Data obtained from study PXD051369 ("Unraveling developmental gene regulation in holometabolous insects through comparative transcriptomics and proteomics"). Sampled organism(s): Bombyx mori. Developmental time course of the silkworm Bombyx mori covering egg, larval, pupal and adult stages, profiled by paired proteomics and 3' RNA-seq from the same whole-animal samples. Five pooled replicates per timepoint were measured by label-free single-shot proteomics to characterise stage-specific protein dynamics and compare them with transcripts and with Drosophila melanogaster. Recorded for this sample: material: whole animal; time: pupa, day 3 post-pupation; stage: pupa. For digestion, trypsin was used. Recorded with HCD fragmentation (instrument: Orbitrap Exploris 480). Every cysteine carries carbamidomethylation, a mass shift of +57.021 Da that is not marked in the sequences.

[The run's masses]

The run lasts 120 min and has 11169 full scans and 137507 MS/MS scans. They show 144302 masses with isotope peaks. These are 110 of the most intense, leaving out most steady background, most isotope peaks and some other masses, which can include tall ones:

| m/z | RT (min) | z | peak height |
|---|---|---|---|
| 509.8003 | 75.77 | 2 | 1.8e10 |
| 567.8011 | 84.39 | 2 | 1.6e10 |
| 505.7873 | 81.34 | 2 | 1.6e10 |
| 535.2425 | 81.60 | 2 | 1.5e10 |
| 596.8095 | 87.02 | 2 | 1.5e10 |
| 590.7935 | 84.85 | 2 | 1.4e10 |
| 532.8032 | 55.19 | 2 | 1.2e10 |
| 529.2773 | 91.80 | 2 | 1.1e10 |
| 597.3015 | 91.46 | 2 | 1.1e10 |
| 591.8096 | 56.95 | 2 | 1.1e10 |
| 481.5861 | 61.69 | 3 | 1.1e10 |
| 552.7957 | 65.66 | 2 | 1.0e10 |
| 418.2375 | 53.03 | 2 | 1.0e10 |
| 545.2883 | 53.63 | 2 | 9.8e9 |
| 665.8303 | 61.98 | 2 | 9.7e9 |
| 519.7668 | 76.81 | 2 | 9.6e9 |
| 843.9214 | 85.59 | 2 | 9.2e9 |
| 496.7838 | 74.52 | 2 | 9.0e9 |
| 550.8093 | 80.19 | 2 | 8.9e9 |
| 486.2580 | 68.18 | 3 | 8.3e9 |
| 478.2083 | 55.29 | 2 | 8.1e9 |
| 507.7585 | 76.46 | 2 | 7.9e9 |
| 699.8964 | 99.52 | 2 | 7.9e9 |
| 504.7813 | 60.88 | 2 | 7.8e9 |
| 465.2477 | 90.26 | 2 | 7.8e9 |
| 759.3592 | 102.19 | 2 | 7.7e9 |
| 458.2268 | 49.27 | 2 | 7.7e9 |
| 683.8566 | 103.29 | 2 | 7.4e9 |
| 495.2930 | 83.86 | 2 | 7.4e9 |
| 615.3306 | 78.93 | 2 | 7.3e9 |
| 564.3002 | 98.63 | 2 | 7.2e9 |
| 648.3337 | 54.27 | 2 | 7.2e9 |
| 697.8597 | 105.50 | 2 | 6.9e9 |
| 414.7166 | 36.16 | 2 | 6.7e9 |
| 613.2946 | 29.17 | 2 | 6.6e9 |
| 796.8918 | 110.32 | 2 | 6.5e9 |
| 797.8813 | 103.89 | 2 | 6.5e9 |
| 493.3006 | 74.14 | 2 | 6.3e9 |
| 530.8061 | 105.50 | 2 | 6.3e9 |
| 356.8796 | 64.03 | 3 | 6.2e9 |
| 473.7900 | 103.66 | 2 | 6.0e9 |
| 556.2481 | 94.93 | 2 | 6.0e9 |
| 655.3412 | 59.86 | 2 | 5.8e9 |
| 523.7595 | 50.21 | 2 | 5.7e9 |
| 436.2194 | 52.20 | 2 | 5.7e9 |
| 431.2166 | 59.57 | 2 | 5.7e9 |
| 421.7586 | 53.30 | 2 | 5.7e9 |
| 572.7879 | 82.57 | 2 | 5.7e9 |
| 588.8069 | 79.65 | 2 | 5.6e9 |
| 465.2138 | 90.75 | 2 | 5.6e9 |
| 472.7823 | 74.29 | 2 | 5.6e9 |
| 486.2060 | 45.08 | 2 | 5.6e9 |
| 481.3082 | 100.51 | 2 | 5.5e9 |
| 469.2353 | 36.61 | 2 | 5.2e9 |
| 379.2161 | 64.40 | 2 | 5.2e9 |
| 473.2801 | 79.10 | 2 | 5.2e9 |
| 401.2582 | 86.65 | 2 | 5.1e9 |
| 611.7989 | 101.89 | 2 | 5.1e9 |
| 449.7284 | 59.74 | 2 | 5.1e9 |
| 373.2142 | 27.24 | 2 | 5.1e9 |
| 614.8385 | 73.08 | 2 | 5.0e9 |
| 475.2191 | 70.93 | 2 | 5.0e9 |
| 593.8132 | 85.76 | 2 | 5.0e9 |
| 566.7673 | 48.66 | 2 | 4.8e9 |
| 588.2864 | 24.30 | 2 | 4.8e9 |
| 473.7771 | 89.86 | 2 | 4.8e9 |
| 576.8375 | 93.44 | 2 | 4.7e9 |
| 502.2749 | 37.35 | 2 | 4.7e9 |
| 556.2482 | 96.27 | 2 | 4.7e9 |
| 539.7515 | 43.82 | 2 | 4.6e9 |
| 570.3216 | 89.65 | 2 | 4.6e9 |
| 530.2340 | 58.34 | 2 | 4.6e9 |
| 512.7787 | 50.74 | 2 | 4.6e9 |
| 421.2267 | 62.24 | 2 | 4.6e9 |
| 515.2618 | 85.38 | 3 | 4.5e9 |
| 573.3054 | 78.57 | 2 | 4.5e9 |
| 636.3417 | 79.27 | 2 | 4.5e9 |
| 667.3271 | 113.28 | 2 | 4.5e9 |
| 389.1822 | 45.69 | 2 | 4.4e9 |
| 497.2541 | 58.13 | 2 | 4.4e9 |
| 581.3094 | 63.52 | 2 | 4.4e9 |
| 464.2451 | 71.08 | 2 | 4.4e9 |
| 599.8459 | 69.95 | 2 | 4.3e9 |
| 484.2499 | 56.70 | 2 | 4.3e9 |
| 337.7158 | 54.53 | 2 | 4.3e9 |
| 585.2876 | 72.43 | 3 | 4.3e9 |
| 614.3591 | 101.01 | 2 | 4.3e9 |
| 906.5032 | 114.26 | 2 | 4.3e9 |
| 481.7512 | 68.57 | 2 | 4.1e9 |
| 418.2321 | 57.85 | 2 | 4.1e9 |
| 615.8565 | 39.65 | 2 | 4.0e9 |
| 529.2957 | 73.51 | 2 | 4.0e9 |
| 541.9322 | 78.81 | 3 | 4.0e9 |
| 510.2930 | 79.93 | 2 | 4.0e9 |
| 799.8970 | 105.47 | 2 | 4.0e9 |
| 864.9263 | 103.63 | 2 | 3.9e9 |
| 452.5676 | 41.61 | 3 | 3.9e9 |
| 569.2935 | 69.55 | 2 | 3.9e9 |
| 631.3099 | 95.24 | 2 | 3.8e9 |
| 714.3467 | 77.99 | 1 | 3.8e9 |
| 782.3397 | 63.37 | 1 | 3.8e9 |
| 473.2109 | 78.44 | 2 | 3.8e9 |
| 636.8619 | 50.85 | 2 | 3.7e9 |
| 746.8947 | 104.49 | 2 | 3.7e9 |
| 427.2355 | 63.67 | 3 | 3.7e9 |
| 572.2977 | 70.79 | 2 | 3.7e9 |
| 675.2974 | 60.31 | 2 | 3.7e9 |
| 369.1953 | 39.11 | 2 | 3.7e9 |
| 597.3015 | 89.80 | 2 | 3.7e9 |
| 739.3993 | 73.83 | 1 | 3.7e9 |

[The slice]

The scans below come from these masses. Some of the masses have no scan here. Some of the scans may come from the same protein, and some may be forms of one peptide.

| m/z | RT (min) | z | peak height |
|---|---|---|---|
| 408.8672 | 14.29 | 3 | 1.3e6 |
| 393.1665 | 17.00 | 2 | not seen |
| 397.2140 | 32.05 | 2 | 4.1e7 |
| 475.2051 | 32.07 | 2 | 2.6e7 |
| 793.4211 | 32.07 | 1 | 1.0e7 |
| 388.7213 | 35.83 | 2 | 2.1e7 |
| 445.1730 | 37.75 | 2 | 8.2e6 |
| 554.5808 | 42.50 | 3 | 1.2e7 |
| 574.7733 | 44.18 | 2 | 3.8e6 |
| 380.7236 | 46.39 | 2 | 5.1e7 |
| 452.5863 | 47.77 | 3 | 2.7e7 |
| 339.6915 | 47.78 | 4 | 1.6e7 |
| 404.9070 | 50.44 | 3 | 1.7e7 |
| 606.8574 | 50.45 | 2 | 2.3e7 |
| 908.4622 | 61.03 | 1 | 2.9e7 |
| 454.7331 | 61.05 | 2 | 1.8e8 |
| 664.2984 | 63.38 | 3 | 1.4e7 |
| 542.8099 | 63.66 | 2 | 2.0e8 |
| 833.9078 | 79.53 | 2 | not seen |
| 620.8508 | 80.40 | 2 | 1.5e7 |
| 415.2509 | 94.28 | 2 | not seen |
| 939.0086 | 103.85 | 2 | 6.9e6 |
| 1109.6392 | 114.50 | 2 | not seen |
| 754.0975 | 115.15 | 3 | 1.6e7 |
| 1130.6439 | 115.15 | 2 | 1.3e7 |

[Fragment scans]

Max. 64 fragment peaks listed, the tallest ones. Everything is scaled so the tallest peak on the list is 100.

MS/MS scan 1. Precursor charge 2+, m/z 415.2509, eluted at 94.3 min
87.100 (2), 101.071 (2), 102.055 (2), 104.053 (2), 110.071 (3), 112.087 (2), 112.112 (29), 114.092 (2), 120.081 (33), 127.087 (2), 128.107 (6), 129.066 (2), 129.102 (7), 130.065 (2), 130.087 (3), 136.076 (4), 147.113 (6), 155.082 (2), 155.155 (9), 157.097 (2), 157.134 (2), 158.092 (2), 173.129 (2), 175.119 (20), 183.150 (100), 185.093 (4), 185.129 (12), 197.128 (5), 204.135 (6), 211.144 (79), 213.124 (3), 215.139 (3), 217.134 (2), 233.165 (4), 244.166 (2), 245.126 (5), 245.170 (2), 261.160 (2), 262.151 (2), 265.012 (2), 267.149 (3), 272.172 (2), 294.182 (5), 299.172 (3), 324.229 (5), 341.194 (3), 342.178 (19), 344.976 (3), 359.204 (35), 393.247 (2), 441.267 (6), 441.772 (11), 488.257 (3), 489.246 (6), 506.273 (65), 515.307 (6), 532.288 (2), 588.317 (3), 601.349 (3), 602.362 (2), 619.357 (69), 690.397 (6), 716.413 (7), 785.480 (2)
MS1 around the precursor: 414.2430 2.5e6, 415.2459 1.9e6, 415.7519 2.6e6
Plausible peptides:
#1 [Delta:H(2)C(2)]-LAIFPSR, 0.85
From: Vacuolar ATP synthase subunit D (692984, Q2F5J5)
Peaks accounted for:
175.119: y1 +R
262.151: y2 +S
359.204: y3 +P
506.273: y4 +F
619.357: y5 +I
690.397: y6 +A
211.144: b2 +[Delta:H(2)C(2)]-LA
324.229: b3 +I
158.092: y1-NH3
245.126: y2-NH3
341.194: y3-H2O
342.178: y3-NH3
488.257: y4-H2O
489.246: y4-NH3
601.349: y5-H2O
112.112: a1
183.150: a2
157.097: int PS-CO
157.134: int AI-CO
185.093: int PS
185.129: int AI
233.165: int IF-CO
261.160: int IF
112.087: imm R-NH3
120.081: imm F

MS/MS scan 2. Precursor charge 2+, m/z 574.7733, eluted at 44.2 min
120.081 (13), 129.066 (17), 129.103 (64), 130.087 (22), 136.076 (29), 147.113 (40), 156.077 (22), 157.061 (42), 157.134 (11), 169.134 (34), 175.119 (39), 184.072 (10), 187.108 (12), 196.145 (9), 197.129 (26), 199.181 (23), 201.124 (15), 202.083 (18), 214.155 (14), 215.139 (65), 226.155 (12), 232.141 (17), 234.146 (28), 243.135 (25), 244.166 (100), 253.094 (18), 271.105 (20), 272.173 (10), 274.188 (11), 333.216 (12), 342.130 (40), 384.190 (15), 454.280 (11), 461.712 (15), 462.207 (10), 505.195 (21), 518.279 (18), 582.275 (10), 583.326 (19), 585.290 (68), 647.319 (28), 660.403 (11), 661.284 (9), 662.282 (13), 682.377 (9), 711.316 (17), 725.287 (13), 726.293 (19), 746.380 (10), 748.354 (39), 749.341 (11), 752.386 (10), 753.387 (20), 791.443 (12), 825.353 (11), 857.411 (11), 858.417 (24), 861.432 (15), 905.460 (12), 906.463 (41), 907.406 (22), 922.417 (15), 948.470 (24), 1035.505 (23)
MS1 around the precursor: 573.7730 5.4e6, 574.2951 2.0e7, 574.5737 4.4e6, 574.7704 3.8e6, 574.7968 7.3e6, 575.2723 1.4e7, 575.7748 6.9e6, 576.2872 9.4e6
Plausible peptides: unidentified

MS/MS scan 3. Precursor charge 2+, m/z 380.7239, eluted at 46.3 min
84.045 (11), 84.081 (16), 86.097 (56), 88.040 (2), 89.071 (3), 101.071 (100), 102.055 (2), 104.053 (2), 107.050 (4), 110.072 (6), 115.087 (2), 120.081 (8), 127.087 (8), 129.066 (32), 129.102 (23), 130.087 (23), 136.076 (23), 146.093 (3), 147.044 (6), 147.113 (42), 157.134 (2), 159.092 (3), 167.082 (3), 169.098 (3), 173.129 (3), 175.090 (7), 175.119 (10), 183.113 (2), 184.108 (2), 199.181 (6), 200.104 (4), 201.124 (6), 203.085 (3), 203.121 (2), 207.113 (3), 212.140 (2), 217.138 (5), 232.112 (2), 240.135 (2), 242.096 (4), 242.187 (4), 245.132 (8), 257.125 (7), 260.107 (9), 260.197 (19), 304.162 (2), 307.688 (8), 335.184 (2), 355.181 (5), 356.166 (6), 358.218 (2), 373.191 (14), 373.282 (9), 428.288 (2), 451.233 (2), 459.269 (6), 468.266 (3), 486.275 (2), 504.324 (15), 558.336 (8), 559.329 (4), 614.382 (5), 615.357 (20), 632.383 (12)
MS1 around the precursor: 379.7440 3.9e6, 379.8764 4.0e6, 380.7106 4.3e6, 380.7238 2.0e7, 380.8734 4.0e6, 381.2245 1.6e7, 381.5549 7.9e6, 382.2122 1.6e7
Plausible peptides:
#1 GAQMLIK, 0.95
From: Vacuolar ATP synthase subunit D (692984, Q2F5J5)
Peaks accounted for:
147.113: y1 +K
260.197: y2 +I
373.282: y3 +L
504.324: y4 +M
632.383: y5 +Q
129.066: b2 +GA
257.125: b3 +Q
129.102: y1-H2O
130.087: y1-NH3
242.187: y2-H2O
615.357: y5-NH3
101.071: a2
200.104: int AQ
217.138: int ML-CO
232.112: int QM-CO
245.132: int ML
260.107: int QM
358.218: int MLI
373.191: int QML
486.275: int QMLI
84.045: imm Q-NH3
84.081: imm K-NH3
86.097: imm L/I
104.053: imm M

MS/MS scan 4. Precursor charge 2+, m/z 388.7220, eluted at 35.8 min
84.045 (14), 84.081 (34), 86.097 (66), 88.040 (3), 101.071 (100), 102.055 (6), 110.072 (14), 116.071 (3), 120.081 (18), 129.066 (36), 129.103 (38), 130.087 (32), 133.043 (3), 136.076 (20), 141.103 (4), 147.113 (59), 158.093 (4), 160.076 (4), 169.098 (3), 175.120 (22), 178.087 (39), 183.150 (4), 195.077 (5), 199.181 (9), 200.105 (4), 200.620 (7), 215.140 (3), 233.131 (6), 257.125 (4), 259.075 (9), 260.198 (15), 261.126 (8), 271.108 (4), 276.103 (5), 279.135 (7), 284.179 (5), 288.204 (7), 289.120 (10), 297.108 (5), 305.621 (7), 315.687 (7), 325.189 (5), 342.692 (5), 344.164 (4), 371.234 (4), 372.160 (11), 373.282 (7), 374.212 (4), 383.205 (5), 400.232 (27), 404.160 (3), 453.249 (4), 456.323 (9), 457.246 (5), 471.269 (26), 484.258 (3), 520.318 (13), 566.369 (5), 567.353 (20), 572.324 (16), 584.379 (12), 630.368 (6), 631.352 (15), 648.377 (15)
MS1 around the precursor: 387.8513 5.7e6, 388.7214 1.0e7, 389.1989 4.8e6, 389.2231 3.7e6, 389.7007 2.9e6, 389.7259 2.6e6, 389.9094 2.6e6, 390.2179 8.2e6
Against scan 3, this peptide measures about 16.00 Da heavier. Shared peaks include scan 3's b2, b3, y1, y2 and y3. Shifted by that mass: that scan's y4 to 520.318, y5 to 648.377.
Plausible peptides:
#1 GAQM[Oxidation]LIK, 0.99
From: Vacuolar ATP synthase subunit D (692984, Q2F5J5)
Peaks accounted for:
147.113: y1 +K
260.198: y2 +I
373.282: y3 +L
520.318: y4 +M[Oxidation]
648.377: y5 +Q
129.066: b2 +GA
257.125: b3 +Q
404.160: b4 +M[Oxidation]
129.103: y1-H2O
130.087: y1-NH3
456.323: y4-CH4SO
584.379: y5-CH4SO
631.352: y5-NH3
453.249: b5-CH4SO
101.071: a2
200.105: int AQ
233.131: int M[Oxidation]L-CO
261.126: int M[Oxidation]L
276.103: int QM[Oxidation]
374.212: int M[Oxidation]LI
84.045: imm Q-NH3
84.081: imm K-NH3
86.097: imm L/I

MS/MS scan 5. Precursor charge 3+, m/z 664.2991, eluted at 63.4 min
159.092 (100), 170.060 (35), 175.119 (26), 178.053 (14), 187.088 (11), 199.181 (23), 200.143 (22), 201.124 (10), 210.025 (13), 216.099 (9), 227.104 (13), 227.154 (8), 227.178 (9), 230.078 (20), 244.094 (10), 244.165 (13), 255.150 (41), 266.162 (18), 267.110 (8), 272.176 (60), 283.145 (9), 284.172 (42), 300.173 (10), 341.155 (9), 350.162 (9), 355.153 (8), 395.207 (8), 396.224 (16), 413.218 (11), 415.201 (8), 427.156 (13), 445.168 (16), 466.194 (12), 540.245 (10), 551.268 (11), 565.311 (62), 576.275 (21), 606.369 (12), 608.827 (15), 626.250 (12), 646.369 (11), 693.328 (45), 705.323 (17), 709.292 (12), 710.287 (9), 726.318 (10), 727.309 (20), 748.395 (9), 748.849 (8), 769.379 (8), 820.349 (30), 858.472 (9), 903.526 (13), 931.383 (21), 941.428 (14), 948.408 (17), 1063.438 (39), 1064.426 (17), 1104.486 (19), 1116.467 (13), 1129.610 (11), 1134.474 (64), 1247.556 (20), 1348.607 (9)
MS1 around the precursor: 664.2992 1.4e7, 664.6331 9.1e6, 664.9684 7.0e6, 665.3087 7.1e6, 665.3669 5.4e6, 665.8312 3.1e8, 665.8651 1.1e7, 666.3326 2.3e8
Plausible peptides:
#1 WLDNNTLADQDEYEHK, 0.99
From: Heat shock protein 70 (A0A8R2M8B5)
Peaks accounted for:
284.172: y2 +HK
413.218: y3 +E
576.275: y4 +Y
705.323: y5 +E
820.349: y6 +D
948.408: y7 +Q
1063.438: y8 +D
1134.474: y9 +A
1247.556: y10 +L
1348.607: y11 +T
300.173: b2 +WL
415.201: b3 +D
266.162: y2-H2O
395.207: y3-H2O
931.383: y7-NH3
466.194: y7-NH3²⁺
1116.467: y9-H2O
726.318: b6-H2O
727.309: b6-NH3
272.176: a2
216.099: int NT
230.078: int DN
244.094: int DQ
267.110: int EH
445.168: int DNNT
159.092: imm W

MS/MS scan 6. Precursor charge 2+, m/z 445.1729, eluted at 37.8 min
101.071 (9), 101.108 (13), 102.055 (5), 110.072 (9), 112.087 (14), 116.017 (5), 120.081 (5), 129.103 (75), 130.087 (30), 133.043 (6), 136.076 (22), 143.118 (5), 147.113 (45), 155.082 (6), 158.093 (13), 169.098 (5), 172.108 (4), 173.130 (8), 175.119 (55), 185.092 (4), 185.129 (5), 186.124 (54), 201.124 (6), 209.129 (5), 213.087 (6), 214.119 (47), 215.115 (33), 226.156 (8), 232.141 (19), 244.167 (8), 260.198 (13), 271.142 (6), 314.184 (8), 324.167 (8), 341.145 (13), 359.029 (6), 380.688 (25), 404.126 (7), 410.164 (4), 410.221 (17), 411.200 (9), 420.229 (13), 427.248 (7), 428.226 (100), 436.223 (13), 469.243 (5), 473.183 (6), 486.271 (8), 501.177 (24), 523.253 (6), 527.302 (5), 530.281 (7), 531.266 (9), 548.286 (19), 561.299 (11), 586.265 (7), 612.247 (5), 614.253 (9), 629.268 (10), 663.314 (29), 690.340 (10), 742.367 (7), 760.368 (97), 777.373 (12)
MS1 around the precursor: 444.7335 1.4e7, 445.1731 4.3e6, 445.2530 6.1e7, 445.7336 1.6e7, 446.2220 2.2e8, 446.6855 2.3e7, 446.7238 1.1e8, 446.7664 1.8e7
Plausible peptides: none found

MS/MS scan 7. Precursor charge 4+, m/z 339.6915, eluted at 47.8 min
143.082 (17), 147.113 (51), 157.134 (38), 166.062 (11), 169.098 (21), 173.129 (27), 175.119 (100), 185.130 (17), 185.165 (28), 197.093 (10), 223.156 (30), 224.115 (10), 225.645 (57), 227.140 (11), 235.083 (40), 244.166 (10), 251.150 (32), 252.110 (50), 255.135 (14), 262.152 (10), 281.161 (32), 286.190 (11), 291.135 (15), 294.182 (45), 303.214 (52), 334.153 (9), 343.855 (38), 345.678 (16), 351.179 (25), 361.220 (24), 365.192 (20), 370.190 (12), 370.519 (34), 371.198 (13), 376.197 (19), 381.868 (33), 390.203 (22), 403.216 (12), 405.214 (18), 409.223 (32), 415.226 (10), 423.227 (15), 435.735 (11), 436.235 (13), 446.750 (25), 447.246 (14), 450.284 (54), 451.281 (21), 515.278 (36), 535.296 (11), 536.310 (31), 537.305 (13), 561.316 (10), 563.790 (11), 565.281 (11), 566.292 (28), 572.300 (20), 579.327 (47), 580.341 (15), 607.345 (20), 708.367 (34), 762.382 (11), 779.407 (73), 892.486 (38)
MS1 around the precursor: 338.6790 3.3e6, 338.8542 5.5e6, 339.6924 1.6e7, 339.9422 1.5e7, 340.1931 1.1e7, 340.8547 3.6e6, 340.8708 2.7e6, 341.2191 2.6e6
Plausible peptides:
#1 LVNHLAEEFKR, 0.99
From: Heat shock protein 70 (A0A8R2M8B5)
Peaks accounted for:
175.119: y1 +R
303.214: y2 +K
450.284: y3 +F
225.645: y3²⁺
579.327: y4 +E
708.367: y5 +E
779.407: y6 +A
390.203: y6²⁺
892.486: y7 +L
446.750: y7²⁺
515.278: y8²⁺ +H
343.855: y8³⁺
572.300: y9²⁺ +N
381.868: y9³⁺
286.190: y2-NH3
561.316: y4-H2O
281.161: y4-H2O²⁺
345.678: y5-H2O²⁺
762.382: y6-NH3
563.790: y9-NH3²⁺
185.165: a2
157.134: int LA-CO
185.130: int LA
223.156: int HL-CO
224.115: int NH-CO
251.150: int HL
252.110: int NH
351.179: int VNH
365.192: int NHL
405.214: int EFK

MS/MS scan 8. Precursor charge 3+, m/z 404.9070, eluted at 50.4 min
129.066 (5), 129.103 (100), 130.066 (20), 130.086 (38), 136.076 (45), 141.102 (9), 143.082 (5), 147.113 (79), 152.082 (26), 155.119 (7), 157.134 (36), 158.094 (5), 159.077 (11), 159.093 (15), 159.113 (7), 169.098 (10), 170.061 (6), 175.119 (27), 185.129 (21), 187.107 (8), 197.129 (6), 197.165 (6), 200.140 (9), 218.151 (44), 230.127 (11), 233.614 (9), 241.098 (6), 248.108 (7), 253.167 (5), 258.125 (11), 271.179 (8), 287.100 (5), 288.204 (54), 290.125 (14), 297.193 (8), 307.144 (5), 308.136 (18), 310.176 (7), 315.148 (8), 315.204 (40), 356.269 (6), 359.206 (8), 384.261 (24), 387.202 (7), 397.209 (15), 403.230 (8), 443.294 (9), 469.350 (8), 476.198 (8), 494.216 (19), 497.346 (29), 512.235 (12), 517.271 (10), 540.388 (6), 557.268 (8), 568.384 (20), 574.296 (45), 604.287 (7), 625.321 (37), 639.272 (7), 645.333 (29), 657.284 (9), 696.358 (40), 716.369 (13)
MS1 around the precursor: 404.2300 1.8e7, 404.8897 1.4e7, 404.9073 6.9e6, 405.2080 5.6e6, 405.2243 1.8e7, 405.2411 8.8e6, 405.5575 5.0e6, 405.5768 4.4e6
Plausible peptides:
#1 KAALLAAGNDLR, 0.99
From: Vacuolar ATP synthase subunit D (692984, Q2F5J5)
Peaks accounted for:
175.119: y1 +R
288.204: y2 +L
403.230: y3 +D
517.271: y4 +N
574.296: y5 +G
645.333: y6 +A
716.369: y7 +A
200.140: b2 +KA
271.179: b3 +A
384.261: b4 +L
497.346: b5 +L
568.384: b6 +A
158.094: y1-NH3
557.268: y5-NH3
253.167: b3-H2O
356.269: a4
469.350: a5
540.388: a6
287.100: int GND

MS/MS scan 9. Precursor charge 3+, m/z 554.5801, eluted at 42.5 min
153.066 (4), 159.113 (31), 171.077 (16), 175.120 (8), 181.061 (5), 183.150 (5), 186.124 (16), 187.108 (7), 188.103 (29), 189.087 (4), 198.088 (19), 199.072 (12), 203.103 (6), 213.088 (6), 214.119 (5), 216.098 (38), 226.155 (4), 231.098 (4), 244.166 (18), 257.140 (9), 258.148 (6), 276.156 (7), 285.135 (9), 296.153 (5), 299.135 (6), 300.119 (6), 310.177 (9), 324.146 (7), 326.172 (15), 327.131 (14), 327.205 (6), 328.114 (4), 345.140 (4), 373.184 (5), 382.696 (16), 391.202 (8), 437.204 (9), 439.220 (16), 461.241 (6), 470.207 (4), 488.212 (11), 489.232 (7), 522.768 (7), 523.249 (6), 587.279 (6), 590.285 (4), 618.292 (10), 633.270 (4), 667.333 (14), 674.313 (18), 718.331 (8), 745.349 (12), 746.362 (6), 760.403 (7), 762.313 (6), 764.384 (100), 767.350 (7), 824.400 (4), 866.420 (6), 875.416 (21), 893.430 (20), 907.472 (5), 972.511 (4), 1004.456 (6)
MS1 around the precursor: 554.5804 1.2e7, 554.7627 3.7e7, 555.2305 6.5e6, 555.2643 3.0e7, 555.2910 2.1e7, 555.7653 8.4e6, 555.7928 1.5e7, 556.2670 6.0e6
Plausible peptides: unassigned

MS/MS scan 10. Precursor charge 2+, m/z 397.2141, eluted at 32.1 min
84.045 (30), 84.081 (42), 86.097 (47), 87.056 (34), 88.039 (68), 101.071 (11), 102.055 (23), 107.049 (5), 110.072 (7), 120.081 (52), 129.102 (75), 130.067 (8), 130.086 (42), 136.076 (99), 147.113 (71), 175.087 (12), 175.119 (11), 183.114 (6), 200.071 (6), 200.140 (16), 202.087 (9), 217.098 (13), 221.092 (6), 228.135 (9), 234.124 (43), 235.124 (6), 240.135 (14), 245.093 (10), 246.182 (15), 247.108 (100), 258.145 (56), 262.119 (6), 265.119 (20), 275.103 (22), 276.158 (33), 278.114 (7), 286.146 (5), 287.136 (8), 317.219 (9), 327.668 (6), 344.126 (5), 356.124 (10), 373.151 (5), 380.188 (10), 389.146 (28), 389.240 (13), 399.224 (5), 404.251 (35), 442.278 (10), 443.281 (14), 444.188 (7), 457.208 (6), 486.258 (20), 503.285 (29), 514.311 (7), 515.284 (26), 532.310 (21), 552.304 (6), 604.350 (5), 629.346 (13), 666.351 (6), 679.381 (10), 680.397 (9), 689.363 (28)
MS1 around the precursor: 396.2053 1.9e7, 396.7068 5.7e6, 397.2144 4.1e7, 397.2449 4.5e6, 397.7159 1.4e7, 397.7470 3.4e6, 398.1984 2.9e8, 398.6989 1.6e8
Plausible peptides:
#1 NFQSAVK, 0.99
From: Vacuolar ATP synthase subunit D (692984, Q2F5J5)
Peaks accounted for:
147.113: y1 +K
246.182: y2 +V
317.219: y3 +A
404.251: y4 +S
532.310: y5 +Q
679.381: y6 +F
262.119: b2 +NF
129.102: y1-H2O
130.086: y1-NH3
515.284: y5-NH3
258.145: y5-NH3²⁺
245.093: b2-NH3
373.151: b3-NH3
87.056: a1
234.124: a2
287.136: int QSA
84.045: imm Q-NH3
84.081: imm K-NH3
101.071: imm Q
120.081: imm F

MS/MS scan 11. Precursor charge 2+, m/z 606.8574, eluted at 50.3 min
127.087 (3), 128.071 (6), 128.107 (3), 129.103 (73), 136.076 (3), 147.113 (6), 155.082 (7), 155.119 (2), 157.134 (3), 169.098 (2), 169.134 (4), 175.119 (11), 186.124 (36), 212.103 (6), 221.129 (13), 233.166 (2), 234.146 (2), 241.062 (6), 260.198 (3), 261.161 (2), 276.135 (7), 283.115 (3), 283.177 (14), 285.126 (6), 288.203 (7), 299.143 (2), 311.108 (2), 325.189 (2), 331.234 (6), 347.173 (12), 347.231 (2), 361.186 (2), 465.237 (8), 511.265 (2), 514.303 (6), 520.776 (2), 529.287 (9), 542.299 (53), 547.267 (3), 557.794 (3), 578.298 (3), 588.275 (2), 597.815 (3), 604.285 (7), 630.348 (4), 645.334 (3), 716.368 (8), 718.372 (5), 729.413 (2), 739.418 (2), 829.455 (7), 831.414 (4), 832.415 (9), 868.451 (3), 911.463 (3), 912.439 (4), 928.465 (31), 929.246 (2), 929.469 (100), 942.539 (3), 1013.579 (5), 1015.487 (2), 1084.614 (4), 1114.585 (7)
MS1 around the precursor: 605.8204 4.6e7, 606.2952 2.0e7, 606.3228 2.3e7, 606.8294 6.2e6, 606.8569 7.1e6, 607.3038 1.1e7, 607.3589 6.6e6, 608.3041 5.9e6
Same neutral mass as scan 8, in a different charge state and at about the same time. Shared peaks include scan 8's y1, y2, y6 and y7.
Plausible peptides:
#1 KAALLAAGNDLR, 0.90
From: Vacuolar ATP synthase subunit D (692984, Q2F5J5)
Peaks accounted for:
175.119: y1 +R
288.203: y2 +L
645.334: y6
716.368: y7 +A
829.455: y8 +L
942.539: y9 +L
1013.579: y10 +A
1084.614: y11 +A

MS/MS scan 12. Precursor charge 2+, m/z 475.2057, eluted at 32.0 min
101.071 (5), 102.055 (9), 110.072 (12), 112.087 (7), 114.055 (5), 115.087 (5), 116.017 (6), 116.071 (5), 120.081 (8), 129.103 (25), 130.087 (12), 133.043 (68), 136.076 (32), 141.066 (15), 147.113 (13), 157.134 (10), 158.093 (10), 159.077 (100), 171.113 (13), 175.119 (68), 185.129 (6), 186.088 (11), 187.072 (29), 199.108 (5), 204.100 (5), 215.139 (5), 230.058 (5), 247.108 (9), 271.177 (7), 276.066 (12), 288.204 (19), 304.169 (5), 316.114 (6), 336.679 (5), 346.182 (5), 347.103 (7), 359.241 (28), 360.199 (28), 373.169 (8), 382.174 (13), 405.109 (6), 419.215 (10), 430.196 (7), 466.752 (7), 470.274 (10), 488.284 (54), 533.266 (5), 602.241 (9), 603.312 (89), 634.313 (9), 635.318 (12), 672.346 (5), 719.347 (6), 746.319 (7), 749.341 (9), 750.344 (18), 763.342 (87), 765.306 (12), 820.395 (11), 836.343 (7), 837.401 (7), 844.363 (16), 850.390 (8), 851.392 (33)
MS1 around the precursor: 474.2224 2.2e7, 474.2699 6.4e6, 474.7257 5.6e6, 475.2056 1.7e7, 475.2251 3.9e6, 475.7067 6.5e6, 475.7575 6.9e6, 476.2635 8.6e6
Plausible peptides:
#1 DACDEALR, 0.99
From: Heat shock protein 70 (A0A8R2M8B5)
Peaks accounted for:
175.119: y1 +R
288.204: y2 +L
359.241: y3 +A
488.284: y4 +E
603.312: y5 +D
763.342: y6 +C
382.174: y6²⁺
187.072: b2 +DA
347.103: b3 +C
158.093: y1-NH3
271.177: y2-NH3
470.274: y4-H2O
746.319: y6-NH3
373.169: y6-H2O²⁺
159.077: a2
157.134: int AL-CO
185.129: int AL
276.066: int CD
316.114: int DEA
405.109: int CDE
102.055: imm E
112.087: imm R-NH3
133.043: imm C(cam)

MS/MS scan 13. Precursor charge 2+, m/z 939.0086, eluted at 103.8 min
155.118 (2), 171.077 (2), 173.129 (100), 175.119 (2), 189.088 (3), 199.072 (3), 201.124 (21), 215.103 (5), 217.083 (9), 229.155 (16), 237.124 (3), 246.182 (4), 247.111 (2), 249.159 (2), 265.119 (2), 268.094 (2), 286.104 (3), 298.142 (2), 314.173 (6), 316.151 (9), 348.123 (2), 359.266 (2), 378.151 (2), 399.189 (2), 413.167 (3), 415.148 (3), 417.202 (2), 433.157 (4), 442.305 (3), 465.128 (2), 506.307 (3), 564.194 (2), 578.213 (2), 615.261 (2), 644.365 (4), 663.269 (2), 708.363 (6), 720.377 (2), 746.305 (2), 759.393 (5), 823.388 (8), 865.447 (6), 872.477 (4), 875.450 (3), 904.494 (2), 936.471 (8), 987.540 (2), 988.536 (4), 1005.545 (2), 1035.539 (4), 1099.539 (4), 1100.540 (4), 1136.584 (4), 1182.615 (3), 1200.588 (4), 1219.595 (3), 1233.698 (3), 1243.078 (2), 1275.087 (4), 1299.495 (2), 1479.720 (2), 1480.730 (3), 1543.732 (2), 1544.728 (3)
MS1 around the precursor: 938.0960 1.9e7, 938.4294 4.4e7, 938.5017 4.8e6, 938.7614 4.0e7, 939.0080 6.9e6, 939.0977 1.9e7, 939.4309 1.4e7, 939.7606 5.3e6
Plausible peptides: not identified
Some peaks fit a peptide that may have been co-isolated: TVDTSEM[Oxidation]VMMKDDLTYLDSDM[Oxidation]LVK [z=3] - b2 201.124, y2 246.182, b3 316.151, y3 359.266, y6 708.363, y7 823.388, y8 936.471, y9 1099.539, y10 1200.588

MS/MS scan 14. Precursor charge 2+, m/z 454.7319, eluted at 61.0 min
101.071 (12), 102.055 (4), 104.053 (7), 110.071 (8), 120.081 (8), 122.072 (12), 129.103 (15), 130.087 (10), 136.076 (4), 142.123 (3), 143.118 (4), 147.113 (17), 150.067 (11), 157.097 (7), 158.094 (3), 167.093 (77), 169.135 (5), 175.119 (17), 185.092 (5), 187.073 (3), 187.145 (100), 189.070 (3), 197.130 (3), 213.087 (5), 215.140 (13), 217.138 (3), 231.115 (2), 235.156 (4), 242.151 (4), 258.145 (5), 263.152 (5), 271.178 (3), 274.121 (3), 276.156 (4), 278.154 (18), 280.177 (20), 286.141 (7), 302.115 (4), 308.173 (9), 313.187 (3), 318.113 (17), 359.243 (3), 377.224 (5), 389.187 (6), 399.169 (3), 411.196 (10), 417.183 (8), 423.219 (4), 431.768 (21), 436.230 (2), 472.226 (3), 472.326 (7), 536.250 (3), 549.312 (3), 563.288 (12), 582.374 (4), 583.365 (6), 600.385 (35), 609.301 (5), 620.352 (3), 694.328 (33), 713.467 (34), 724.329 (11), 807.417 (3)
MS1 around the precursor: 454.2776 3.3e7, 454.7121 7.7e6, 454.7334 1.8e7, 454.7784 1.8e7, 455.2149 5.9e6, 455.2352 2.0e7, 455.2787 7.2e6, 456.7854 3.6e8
Plausible peptides:
#1 TLMGEVMK, 0.99
From: Vacuolar ATP synthase subunit D (692984, Q2F5J5)
Peaks accounted for:
147.113: y1 +K
278.154: y2 +M
377.224: y3 +V
563.288: y5 +GE
694.328: y6 +M
807.417: y7 +L
215.140: b2 +TL
129.103: y1-H2O
130.087: y1-NH3
197.130: b2-H2O
187.145: a2
286.141: int GEV
318.113: int MGE
417.183: int MGEV
102.055: imm E
104.053: imm M

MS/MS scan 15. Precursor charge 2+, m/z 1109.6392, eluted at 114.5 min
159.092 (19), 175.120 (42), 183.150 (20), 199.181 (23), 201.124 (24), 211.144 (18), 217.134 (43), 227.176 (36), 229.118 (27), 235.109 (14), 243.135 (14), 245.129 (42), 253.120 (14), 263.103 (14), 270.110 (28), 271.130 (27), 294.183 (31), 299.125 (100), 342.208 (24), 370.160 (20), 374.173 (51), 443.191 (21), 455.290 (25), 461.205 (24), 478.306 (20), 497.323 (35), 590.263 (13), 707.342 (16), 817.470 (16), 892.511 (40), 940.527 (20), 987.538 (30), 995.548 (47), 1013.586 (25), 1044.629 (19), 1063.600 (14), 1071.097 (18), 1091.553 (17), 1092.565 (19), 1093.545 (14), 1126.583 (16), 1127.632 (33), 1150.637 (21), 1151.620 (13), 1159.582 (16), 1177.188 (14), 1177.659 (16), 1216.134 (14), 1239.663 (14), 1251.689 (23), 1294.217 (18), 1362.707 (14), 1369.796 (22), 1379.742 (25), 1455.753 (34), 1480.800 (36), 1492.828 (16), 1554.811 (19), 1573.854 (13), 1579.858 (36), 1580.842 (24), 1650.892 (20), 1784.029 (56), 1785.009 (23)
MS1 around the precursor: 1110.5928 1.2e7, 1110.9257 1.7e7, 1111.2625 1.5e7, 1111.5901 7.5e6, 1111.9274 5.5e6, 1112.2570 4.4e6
Plausible peptides:
#1 LLVELASLQTSFVTLDEVIK, 0.99
From: Vacuolar ATP synthase subunit D (692984, Q2F5J5)
Peaks accounted for:
817.470: y7
1063.600: y9 +FV
1150.637: y10 +S
1251.689: y11 +T
1379.742: y12 +Q
1492.828: y13 +L
1579.858: y14 +S
1650.892: y15 +A
227.176: b2 +LL
455.290: b4 +VE
1362.707: y12-NH3
987.538: y18-H2O²⁺
199.181: a2

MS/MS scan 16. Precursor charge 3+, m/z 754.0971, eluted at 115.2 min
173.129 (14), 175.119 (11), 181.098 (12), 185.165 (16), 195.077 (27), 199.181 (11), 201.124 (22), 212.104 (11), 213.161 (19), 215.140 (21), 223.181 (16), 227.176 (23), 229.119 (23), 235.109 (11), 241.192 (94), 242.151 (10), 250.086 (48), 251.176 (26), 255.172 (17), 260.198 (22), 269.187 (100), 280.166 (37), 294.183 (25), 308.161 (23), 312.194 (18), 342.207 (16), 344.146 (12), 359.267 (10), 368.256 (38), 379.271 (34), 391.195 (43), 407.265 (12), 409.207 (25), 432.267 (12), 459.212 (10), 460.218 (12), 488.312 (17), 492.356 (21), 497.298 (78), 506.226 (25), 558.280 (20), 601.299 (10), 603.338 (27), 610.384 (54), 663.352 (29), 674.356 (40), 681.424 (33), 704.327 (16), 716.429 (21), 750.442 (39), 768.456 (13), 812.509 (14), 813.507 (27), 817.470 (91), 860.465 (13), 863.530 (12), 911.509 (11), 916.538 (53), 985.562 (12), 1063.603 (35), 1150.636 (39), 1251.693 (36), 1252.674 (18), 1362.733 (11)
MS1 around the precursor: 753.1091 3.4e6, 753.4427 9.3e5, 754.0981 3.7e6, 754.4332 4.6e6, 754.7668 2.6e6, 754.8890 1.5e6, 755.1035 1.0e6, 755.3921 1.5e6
Relative to scan 15, this peptide measures about 42.01 Da heavier. Shared peaks include scan 15's y7, y9, y10 and y11. Moved by the same mass: scan 15's b2 to 269.187, b4 to 497.298.
Plausible peptides:
#1 [Acetyl]-LLVELASLQTSFVTLDEVIK, 0.85
From: Vacuolar ATP synthase subunit D (692984, Q2F5J5)
Peaks accounted for:
260.198: y2 +IK
359.267: y3 +V
488.312: y4 +E
603.338: y5 +D
716.429: y6 +L
817.470: y7 +T
916.538: y8 +V
1063.603: y9 +F
1150.636: y10 +S
1251.693: y11 +T
269.187: b2 +[Acetyl]-LL
368.256: b3 +V
497.298: b4 +E
610.384: b5 +L
681.424: b6 +A
768.456: b7 +S
1362.733: y12-NH3
251.176: b2-H2O
750.442: b7-H2O
863.530: b8-H2O
241.192: a2
173.129: int SL-CO
185.165: int LV-CO
201.124: int SL
213.161: int LV
215.140: int TL
229.119: int VE
235.109: int SF
242.151: int LQ
342.207: int LVE
344.146: int DEV
459.212: int TLDE

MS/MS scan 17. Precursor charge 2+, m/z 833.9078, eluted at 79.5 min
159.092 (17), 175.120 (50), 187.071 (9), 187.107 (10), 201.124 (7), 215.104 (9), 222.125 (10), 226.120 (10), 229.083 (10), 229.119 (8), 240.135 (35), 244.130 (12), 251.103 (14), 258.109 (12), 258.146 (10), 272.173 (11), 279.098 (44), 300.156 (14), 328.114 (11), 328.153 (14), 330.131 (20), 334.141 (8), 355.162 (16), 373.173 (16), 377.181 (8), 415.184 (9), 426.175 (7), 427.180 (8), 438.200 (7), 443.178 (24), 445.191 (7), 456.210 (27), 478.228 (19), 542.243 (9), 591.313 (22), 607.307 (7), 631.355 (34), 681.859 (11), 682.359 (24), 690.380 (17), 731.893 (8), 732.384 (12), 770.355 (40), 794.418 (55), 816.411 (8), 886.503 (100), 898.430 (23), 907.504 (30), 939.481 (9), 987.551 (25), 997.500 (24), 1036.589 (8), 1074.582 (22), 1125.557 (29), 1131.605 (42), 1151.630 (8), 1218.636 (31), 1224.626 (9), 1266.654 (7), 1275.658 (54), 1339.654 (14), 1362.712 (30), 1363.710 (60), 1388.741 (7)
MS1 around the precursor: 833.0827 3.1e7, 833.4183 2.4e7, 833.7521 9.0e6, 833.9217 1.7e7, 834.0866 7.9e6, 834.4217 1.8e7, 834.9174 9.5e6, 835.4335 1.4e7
Plausible peptides:
#1 [Acetyl]-ADVDVQVQYTTTER, 0.90
From: LIM zinc-binding domain-containing protein (A0A8R1WIG1)
Peaks accounted for:
175.120: y1 +R
607.307: y5
898.430: y7 +QY
997.500: y8 +V
1125.557: y9 +Q
1224.626: y10 +V
1339.654: y11 +D
229.083: b2 +[Acetyl]-AD
328.153: b3 +V
443.178: b4 +D
542.243: b5 +V
300.156: a3
415.184: a4
330.131: int DVD

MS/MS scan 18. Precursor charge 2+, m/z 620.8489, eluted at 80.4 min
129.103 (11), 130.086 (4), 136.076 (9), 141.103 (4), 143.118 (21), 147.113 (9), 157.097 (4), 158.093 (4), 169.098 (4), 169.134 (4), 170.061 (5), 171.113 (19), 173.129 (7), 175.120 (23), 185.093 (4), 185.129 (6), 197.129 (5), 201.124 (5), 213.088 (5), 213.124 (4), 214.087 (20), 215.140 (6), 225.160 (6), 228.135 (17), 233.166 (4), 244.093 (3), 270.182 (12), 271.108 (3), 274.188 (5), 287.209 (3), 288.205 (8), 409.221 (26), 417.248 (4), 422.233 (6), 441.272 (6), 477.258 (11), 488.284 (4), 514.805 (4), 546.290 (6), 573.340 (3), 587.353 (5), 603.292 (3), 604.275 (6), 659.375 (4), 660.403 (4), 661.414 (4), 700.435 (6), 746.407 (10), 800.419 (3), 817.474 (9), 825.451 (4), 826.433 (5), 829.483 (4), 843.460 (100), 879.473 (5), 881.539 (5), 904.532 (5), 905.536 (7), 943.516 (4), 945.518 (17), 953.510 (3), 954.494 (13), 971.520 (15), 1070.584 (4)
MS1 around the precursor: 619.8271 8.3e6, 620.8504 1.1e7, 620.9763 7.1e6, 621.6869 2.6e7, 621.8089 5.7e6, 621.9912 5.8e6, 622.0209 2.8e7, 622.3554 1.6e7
Plausible peptides:
#1 GLVQPSLEELR, 0.99
From: UDP-glucuronosyltransferase (UGT40B4, G9LPU4)
Peaks accounted for:
175.120: y1 +R
288.205: y2 +L
417.248: y3 +E
546.290: y4 +E
659.375: y5 +L
746.407: y6 +S
843.460: y7 +P
422.233: y7²⁺
971.520: y8 +Q
1070.584: y9 +V
171.113: b2 +GL
270.182: b3 +V
158.093: y1-NH3
825.451: y7-H2O
826.433: y7-NH3
954.494: y8-NH3
477.258: y8-H2O²⁺
143.118: a2
157.097: int PS-CO
173.129: int SL-CO
185.093: int PS
201.124: int SL
228.135: int VQ

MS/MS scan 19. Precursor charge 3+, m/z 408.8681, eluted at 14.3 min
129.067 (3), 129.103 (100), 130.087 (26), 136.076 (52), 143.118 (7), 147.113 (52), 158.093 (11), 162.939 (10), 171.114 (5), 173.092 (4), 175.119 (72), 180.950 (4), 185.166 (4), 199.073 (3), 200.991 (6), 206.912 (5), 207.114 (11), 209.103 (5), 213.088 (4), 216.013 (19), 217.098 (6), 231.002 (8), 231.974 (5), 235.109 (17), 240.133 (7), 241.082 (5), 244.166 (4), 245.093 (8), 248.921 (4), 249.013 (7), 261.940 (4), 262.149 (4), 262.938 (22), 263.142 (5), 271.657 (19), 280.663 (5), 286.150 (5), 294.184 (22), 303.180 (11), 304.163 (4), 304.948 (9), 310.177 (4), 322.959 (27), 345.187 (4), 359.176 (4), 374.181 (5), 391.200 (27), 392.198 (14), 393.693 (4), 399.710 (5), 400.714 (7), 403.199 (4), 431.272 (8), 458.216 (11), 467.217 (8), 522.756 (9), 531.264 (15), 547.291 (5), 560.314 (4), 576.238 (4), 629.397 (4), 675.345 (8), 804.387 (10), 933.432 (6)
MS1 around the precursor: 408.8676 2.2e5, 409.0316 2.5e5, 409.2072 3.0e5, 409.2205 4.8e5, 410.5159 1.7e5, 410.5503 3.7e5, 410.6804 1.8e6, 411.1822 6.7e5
Plausible peptides:
#1 YKEEDEKQR, 0.99
From: Heat shock protein 70 (A0A8R2M8B5)
Peaks accounted for:
175.119: y1 +R
303.180: y2 +Q
431.272: y3 +K
560.314: y4 +E
280.663: y4²⁺
675.345: y5 +D
804.387: y6 +E
933.432: y7 +E
467.217: y7²⁺
531.264: y8²⁺ +K
158.093: y1-NH3
286.150: y2-NH3
271.657: y4-H2O²⁺
393.693: y6-H2O²⁺
458.216: y7-H2O²⁺
522.756: y8-NH3²⁺
403.199: precursor-NH3³⁺
136.076: imm Y

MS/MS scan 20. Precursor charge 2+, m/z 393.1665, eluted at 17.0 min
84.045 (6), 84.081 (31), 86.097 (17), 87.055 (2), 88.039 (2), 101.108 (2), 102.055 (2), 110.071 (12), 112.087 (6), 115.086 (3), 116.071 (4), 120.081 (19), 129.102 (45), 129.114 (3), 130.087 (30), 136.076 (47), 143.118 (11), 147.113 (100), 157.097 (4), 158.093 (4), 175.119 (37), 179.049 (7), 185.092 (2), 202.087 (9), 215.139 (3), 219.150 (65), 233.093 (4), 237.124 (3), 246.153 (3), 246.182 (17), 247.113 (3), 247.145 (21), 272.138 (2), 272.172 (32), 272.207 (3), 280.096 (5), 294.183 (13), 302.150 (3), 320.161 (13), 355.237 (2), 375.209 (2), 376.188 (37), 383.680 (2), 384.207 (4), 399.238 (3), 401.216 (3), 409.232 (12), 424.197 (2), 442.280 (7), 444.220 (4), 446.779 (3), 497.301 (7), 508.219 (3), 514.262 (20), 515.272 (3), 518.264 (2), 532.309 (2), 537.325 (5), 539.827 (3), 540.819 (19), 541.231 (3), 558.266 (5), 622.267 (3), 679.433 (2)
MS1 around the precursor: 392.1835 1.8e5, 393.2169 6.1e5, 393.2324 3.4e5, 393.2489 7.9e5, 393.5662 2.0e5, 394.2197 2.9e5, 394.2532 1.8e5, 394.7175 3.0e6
Plausible peptides: not identified

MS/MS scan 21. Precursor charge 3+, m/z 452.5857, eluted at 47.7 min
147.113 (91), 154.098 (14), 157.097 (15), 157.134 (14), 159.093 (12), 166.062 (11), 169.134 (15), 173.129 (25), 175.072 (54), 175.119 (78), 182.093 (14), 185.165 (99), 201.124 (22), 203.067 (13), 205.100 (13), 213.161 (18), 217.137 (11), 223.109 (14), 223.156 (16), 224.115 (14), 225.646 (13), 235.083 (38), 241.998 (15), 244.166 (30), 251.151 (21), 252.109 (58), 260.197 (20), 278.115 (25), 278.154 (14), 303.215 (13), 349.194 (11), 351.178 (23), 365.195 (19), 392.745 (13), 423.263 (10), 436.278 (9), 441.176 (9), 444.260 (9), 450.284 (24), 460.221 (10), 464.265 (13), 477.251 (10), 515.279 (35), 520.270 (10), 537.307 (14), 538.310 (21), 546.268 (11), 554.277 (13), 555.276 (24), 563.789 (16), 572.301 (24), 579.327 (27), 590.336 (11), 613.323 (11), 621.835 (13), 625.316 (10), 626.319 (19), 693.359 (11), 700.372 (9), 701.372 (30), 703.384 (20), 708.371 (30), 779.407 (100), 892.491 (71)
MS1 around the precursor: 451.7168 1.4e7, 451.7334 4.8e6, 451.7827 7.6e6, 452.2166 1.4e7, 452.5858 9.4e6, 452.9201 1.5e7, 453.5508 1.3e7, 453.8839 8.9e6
Same neutral mass as scan 7, in a different charge state and at about the same time. The peaks in common include scan 7's y3, y3²⁺, y4, y5, y6, y7, y8²⁺ and y9²⁺.
Plausible peptides:
#1 LVNHLAEEFKR, 0.99
From: Heat shock protein 70 (A0A8R2M8B5)
Peaks accounted for:
175.119: y1 +R
303.215: y2 +K
450.284: y3 +F
225.646: y3²⁺
579.327: y4 +E
708.371: y5 +E
779.407: y6 +A
892.491: y7 +L
515.279: y8²⁺ +H
572.301: y9²⁺ +N
621.835: y10²⁺ +V
213.161: b2 +LV
464.265: b4 +NH
563.789: y9-NH3²⁺
613.323: y10-NH3²⁺
185.165: a2
351.178: int VNH
365.195: int NHL

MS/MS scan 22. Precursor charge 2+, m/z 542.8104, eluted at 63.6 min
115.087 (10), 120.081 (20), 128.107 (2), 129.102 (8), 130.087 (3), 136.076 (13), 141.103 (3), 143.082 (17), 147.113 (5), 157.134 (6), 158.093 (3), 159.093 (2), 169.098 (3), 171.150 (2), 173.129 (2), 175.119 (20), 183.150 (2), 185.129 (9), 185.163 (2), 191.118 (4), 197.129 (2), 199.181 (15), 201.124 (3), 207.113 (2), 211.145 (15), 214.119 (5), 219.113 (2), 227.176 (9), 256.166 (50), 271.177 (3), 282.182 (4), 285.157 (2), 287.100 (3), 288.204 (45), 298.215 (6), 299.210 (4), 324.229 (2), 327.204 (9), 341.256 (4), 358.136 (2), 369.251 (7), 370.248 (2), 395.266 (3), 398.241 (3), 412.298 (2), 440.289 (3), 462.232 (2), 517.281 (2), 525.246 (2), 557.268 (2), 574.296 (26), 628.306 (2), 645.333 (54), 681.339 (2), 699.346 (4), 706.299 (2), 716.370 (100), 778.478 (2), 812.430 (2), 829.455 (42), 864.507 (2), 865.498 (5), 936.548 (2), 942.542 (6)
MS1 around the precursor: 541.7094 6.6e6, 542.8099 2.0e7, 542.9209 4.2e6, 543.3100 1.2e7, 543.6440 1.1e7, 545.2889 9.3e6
Compared with scan 8, the neutral mass is about 128.09 Da lighter. Recurring here: scan 8's y1, y2, y5, y6 and y7. Moved by the same mass: that scan's b3 to 143.082 (b2 here), b4 to 256.166 (b3 here), b5 to 369.251 (b4 here), b6 to 440.289 (b5 here).
Plausible peptides:
#1 AALLAAGNDLR, 0.99
From: Vacuolar ATP synthase subunit D (692984, Q2F5J5)
Peaks accounted for:
175.119: y1 +R
288.204: y2 +L
574.296: y5 +GND
645.333: y6 +A
716.370: y7 +A
829.455: y8 +L
942.542: y9 +L
143.082: b2 +AA
256.166: b3 +L
369.251: b4 +L
440.289: b5 +A
158.093: y1-NH3
271.177: y2-NH3
557.268: y5-NH3
628.306: y6-NH3
699.346: y7-NH3
812.430: y8-NH3
115.087: a2
341.256: a4
157.134: int AL-CO
185.129: int AL
199.181: int LL-CO
227.176: int LL
287.100: int GND
298.215: int ALL
358.136: int AGND

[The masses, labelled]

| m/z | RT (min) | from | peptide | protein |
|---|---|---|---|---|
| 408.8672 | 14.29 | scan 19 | YKEEDEKQR | Heat shock protein 70 (A0A8R2M8B5) |
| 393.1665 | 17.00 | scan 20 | unlabelled | - |
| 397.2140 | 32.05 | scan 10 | NFQSAVK | Vacuolar ATP synthase subunit D (Q2F5J5) |
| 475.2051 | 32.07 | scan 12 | DACDEALR | Heat shock protein 70 (A0A8R2M8B5) |
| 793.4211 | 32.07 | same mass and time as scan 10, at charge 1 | NFQSAVK | Vacuolar ATP synthase subunit D (Q2F5J5) |
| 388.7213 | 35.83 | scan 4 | GAQM[Oxidation]LIK | Vacuolar ATP synthase subunit D (Q2F5J5) |
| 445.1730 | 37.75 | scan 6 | unlabelled | - |
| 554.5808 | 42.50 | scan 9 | unlabelled | - |
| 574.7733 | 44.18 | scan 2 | unlabelled | - |
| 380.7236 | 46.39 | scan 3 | GAQMLIK | Vacuolar ATP synthase subunit D (Q2F5J5) |
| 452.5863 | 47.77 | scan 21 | LVNHLAEEFKR | Heat shock protein 70 (A0A8R2M8B5) |
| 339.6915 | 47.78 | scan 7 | LVNHLAEEFKR | Heat shock protein 70 (A0A8R2M8B5) |
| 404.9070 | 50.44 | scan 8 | KAALLAAGNDLR | Vacuolar ATP synthase subunit D (Q2F5J5) |
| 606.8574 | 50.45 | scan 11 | KAALLAAGNDLR | Vacuolar ATP synthase subunit D (Q2F5J5) |
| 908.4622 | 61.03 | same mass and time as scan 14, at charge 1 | TLMGEVMK | Vacuolar ATP synthase subunit D (Q2F5J5) |
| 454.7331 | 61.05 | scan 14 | TLMGEVMK | Vacuolar ATP synthase subunit D (Q2F5J5) |
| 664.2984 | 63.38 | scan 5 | WLDNNTLADQDEYEHK | Heat shock protein 70 (A0A8R2M8B5) |
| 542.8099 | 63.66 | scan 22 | AALLAAGNDLR | Vacuolar ATP synthase subunit D (Q2F5J5) |
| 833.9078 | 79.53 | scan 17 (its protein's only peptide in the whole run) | [Acetyl]-ADVDVQVQYTTTER | LIM zinc-binding domain-containing protein (A0A8R1WIG1) (rests on one peptide) |
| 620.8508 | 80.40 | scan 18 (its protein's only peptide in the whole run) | GLVQPSLEELR | UGT40B4 (rests on one peptide) |
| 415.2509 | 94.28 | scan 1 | [Delta:H(2)C(2)]-LAIFPSR | Vacuolar ATP synthase subunit D (Q2F5J5) |
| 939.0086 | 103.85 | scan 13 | unlabelled | - |
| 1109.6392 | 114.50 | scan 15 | LLVELASLQTSFVTLDEVIK | Vacuolar ATP synthase subunit D (Q2F5J5) |
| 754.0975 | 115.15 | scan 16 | [Acetyl]-LLVELASLQTSFVTLDEVIK | Vacuolar ATP synthase subunit D (Q2F5J5) |
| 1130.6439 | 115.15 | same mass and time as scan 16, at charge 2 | [Acetyl]-LLVELASLQTSFVTLDEVIK | Vacuolar ATP synthase subunit D (Q2F5J5) |

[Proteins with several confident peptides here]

- Scans 1, 3, 4, 8, 10, 11, 14, 15, 16 and 22: 7 peptides of Vacuolar ATP synthase subunit D (692984, Q2F5J5). These scans cover residues 7-20, 56-63, 137-163 and 220-231 of its 247 residues.
- Scans 5, 7, 12, 19 and 21: 4 peptides of Heat shock protein 70 (A0A8R2M8B5). These scans cover residues 235-245, 523-531 and 568-591 of its 676 residues.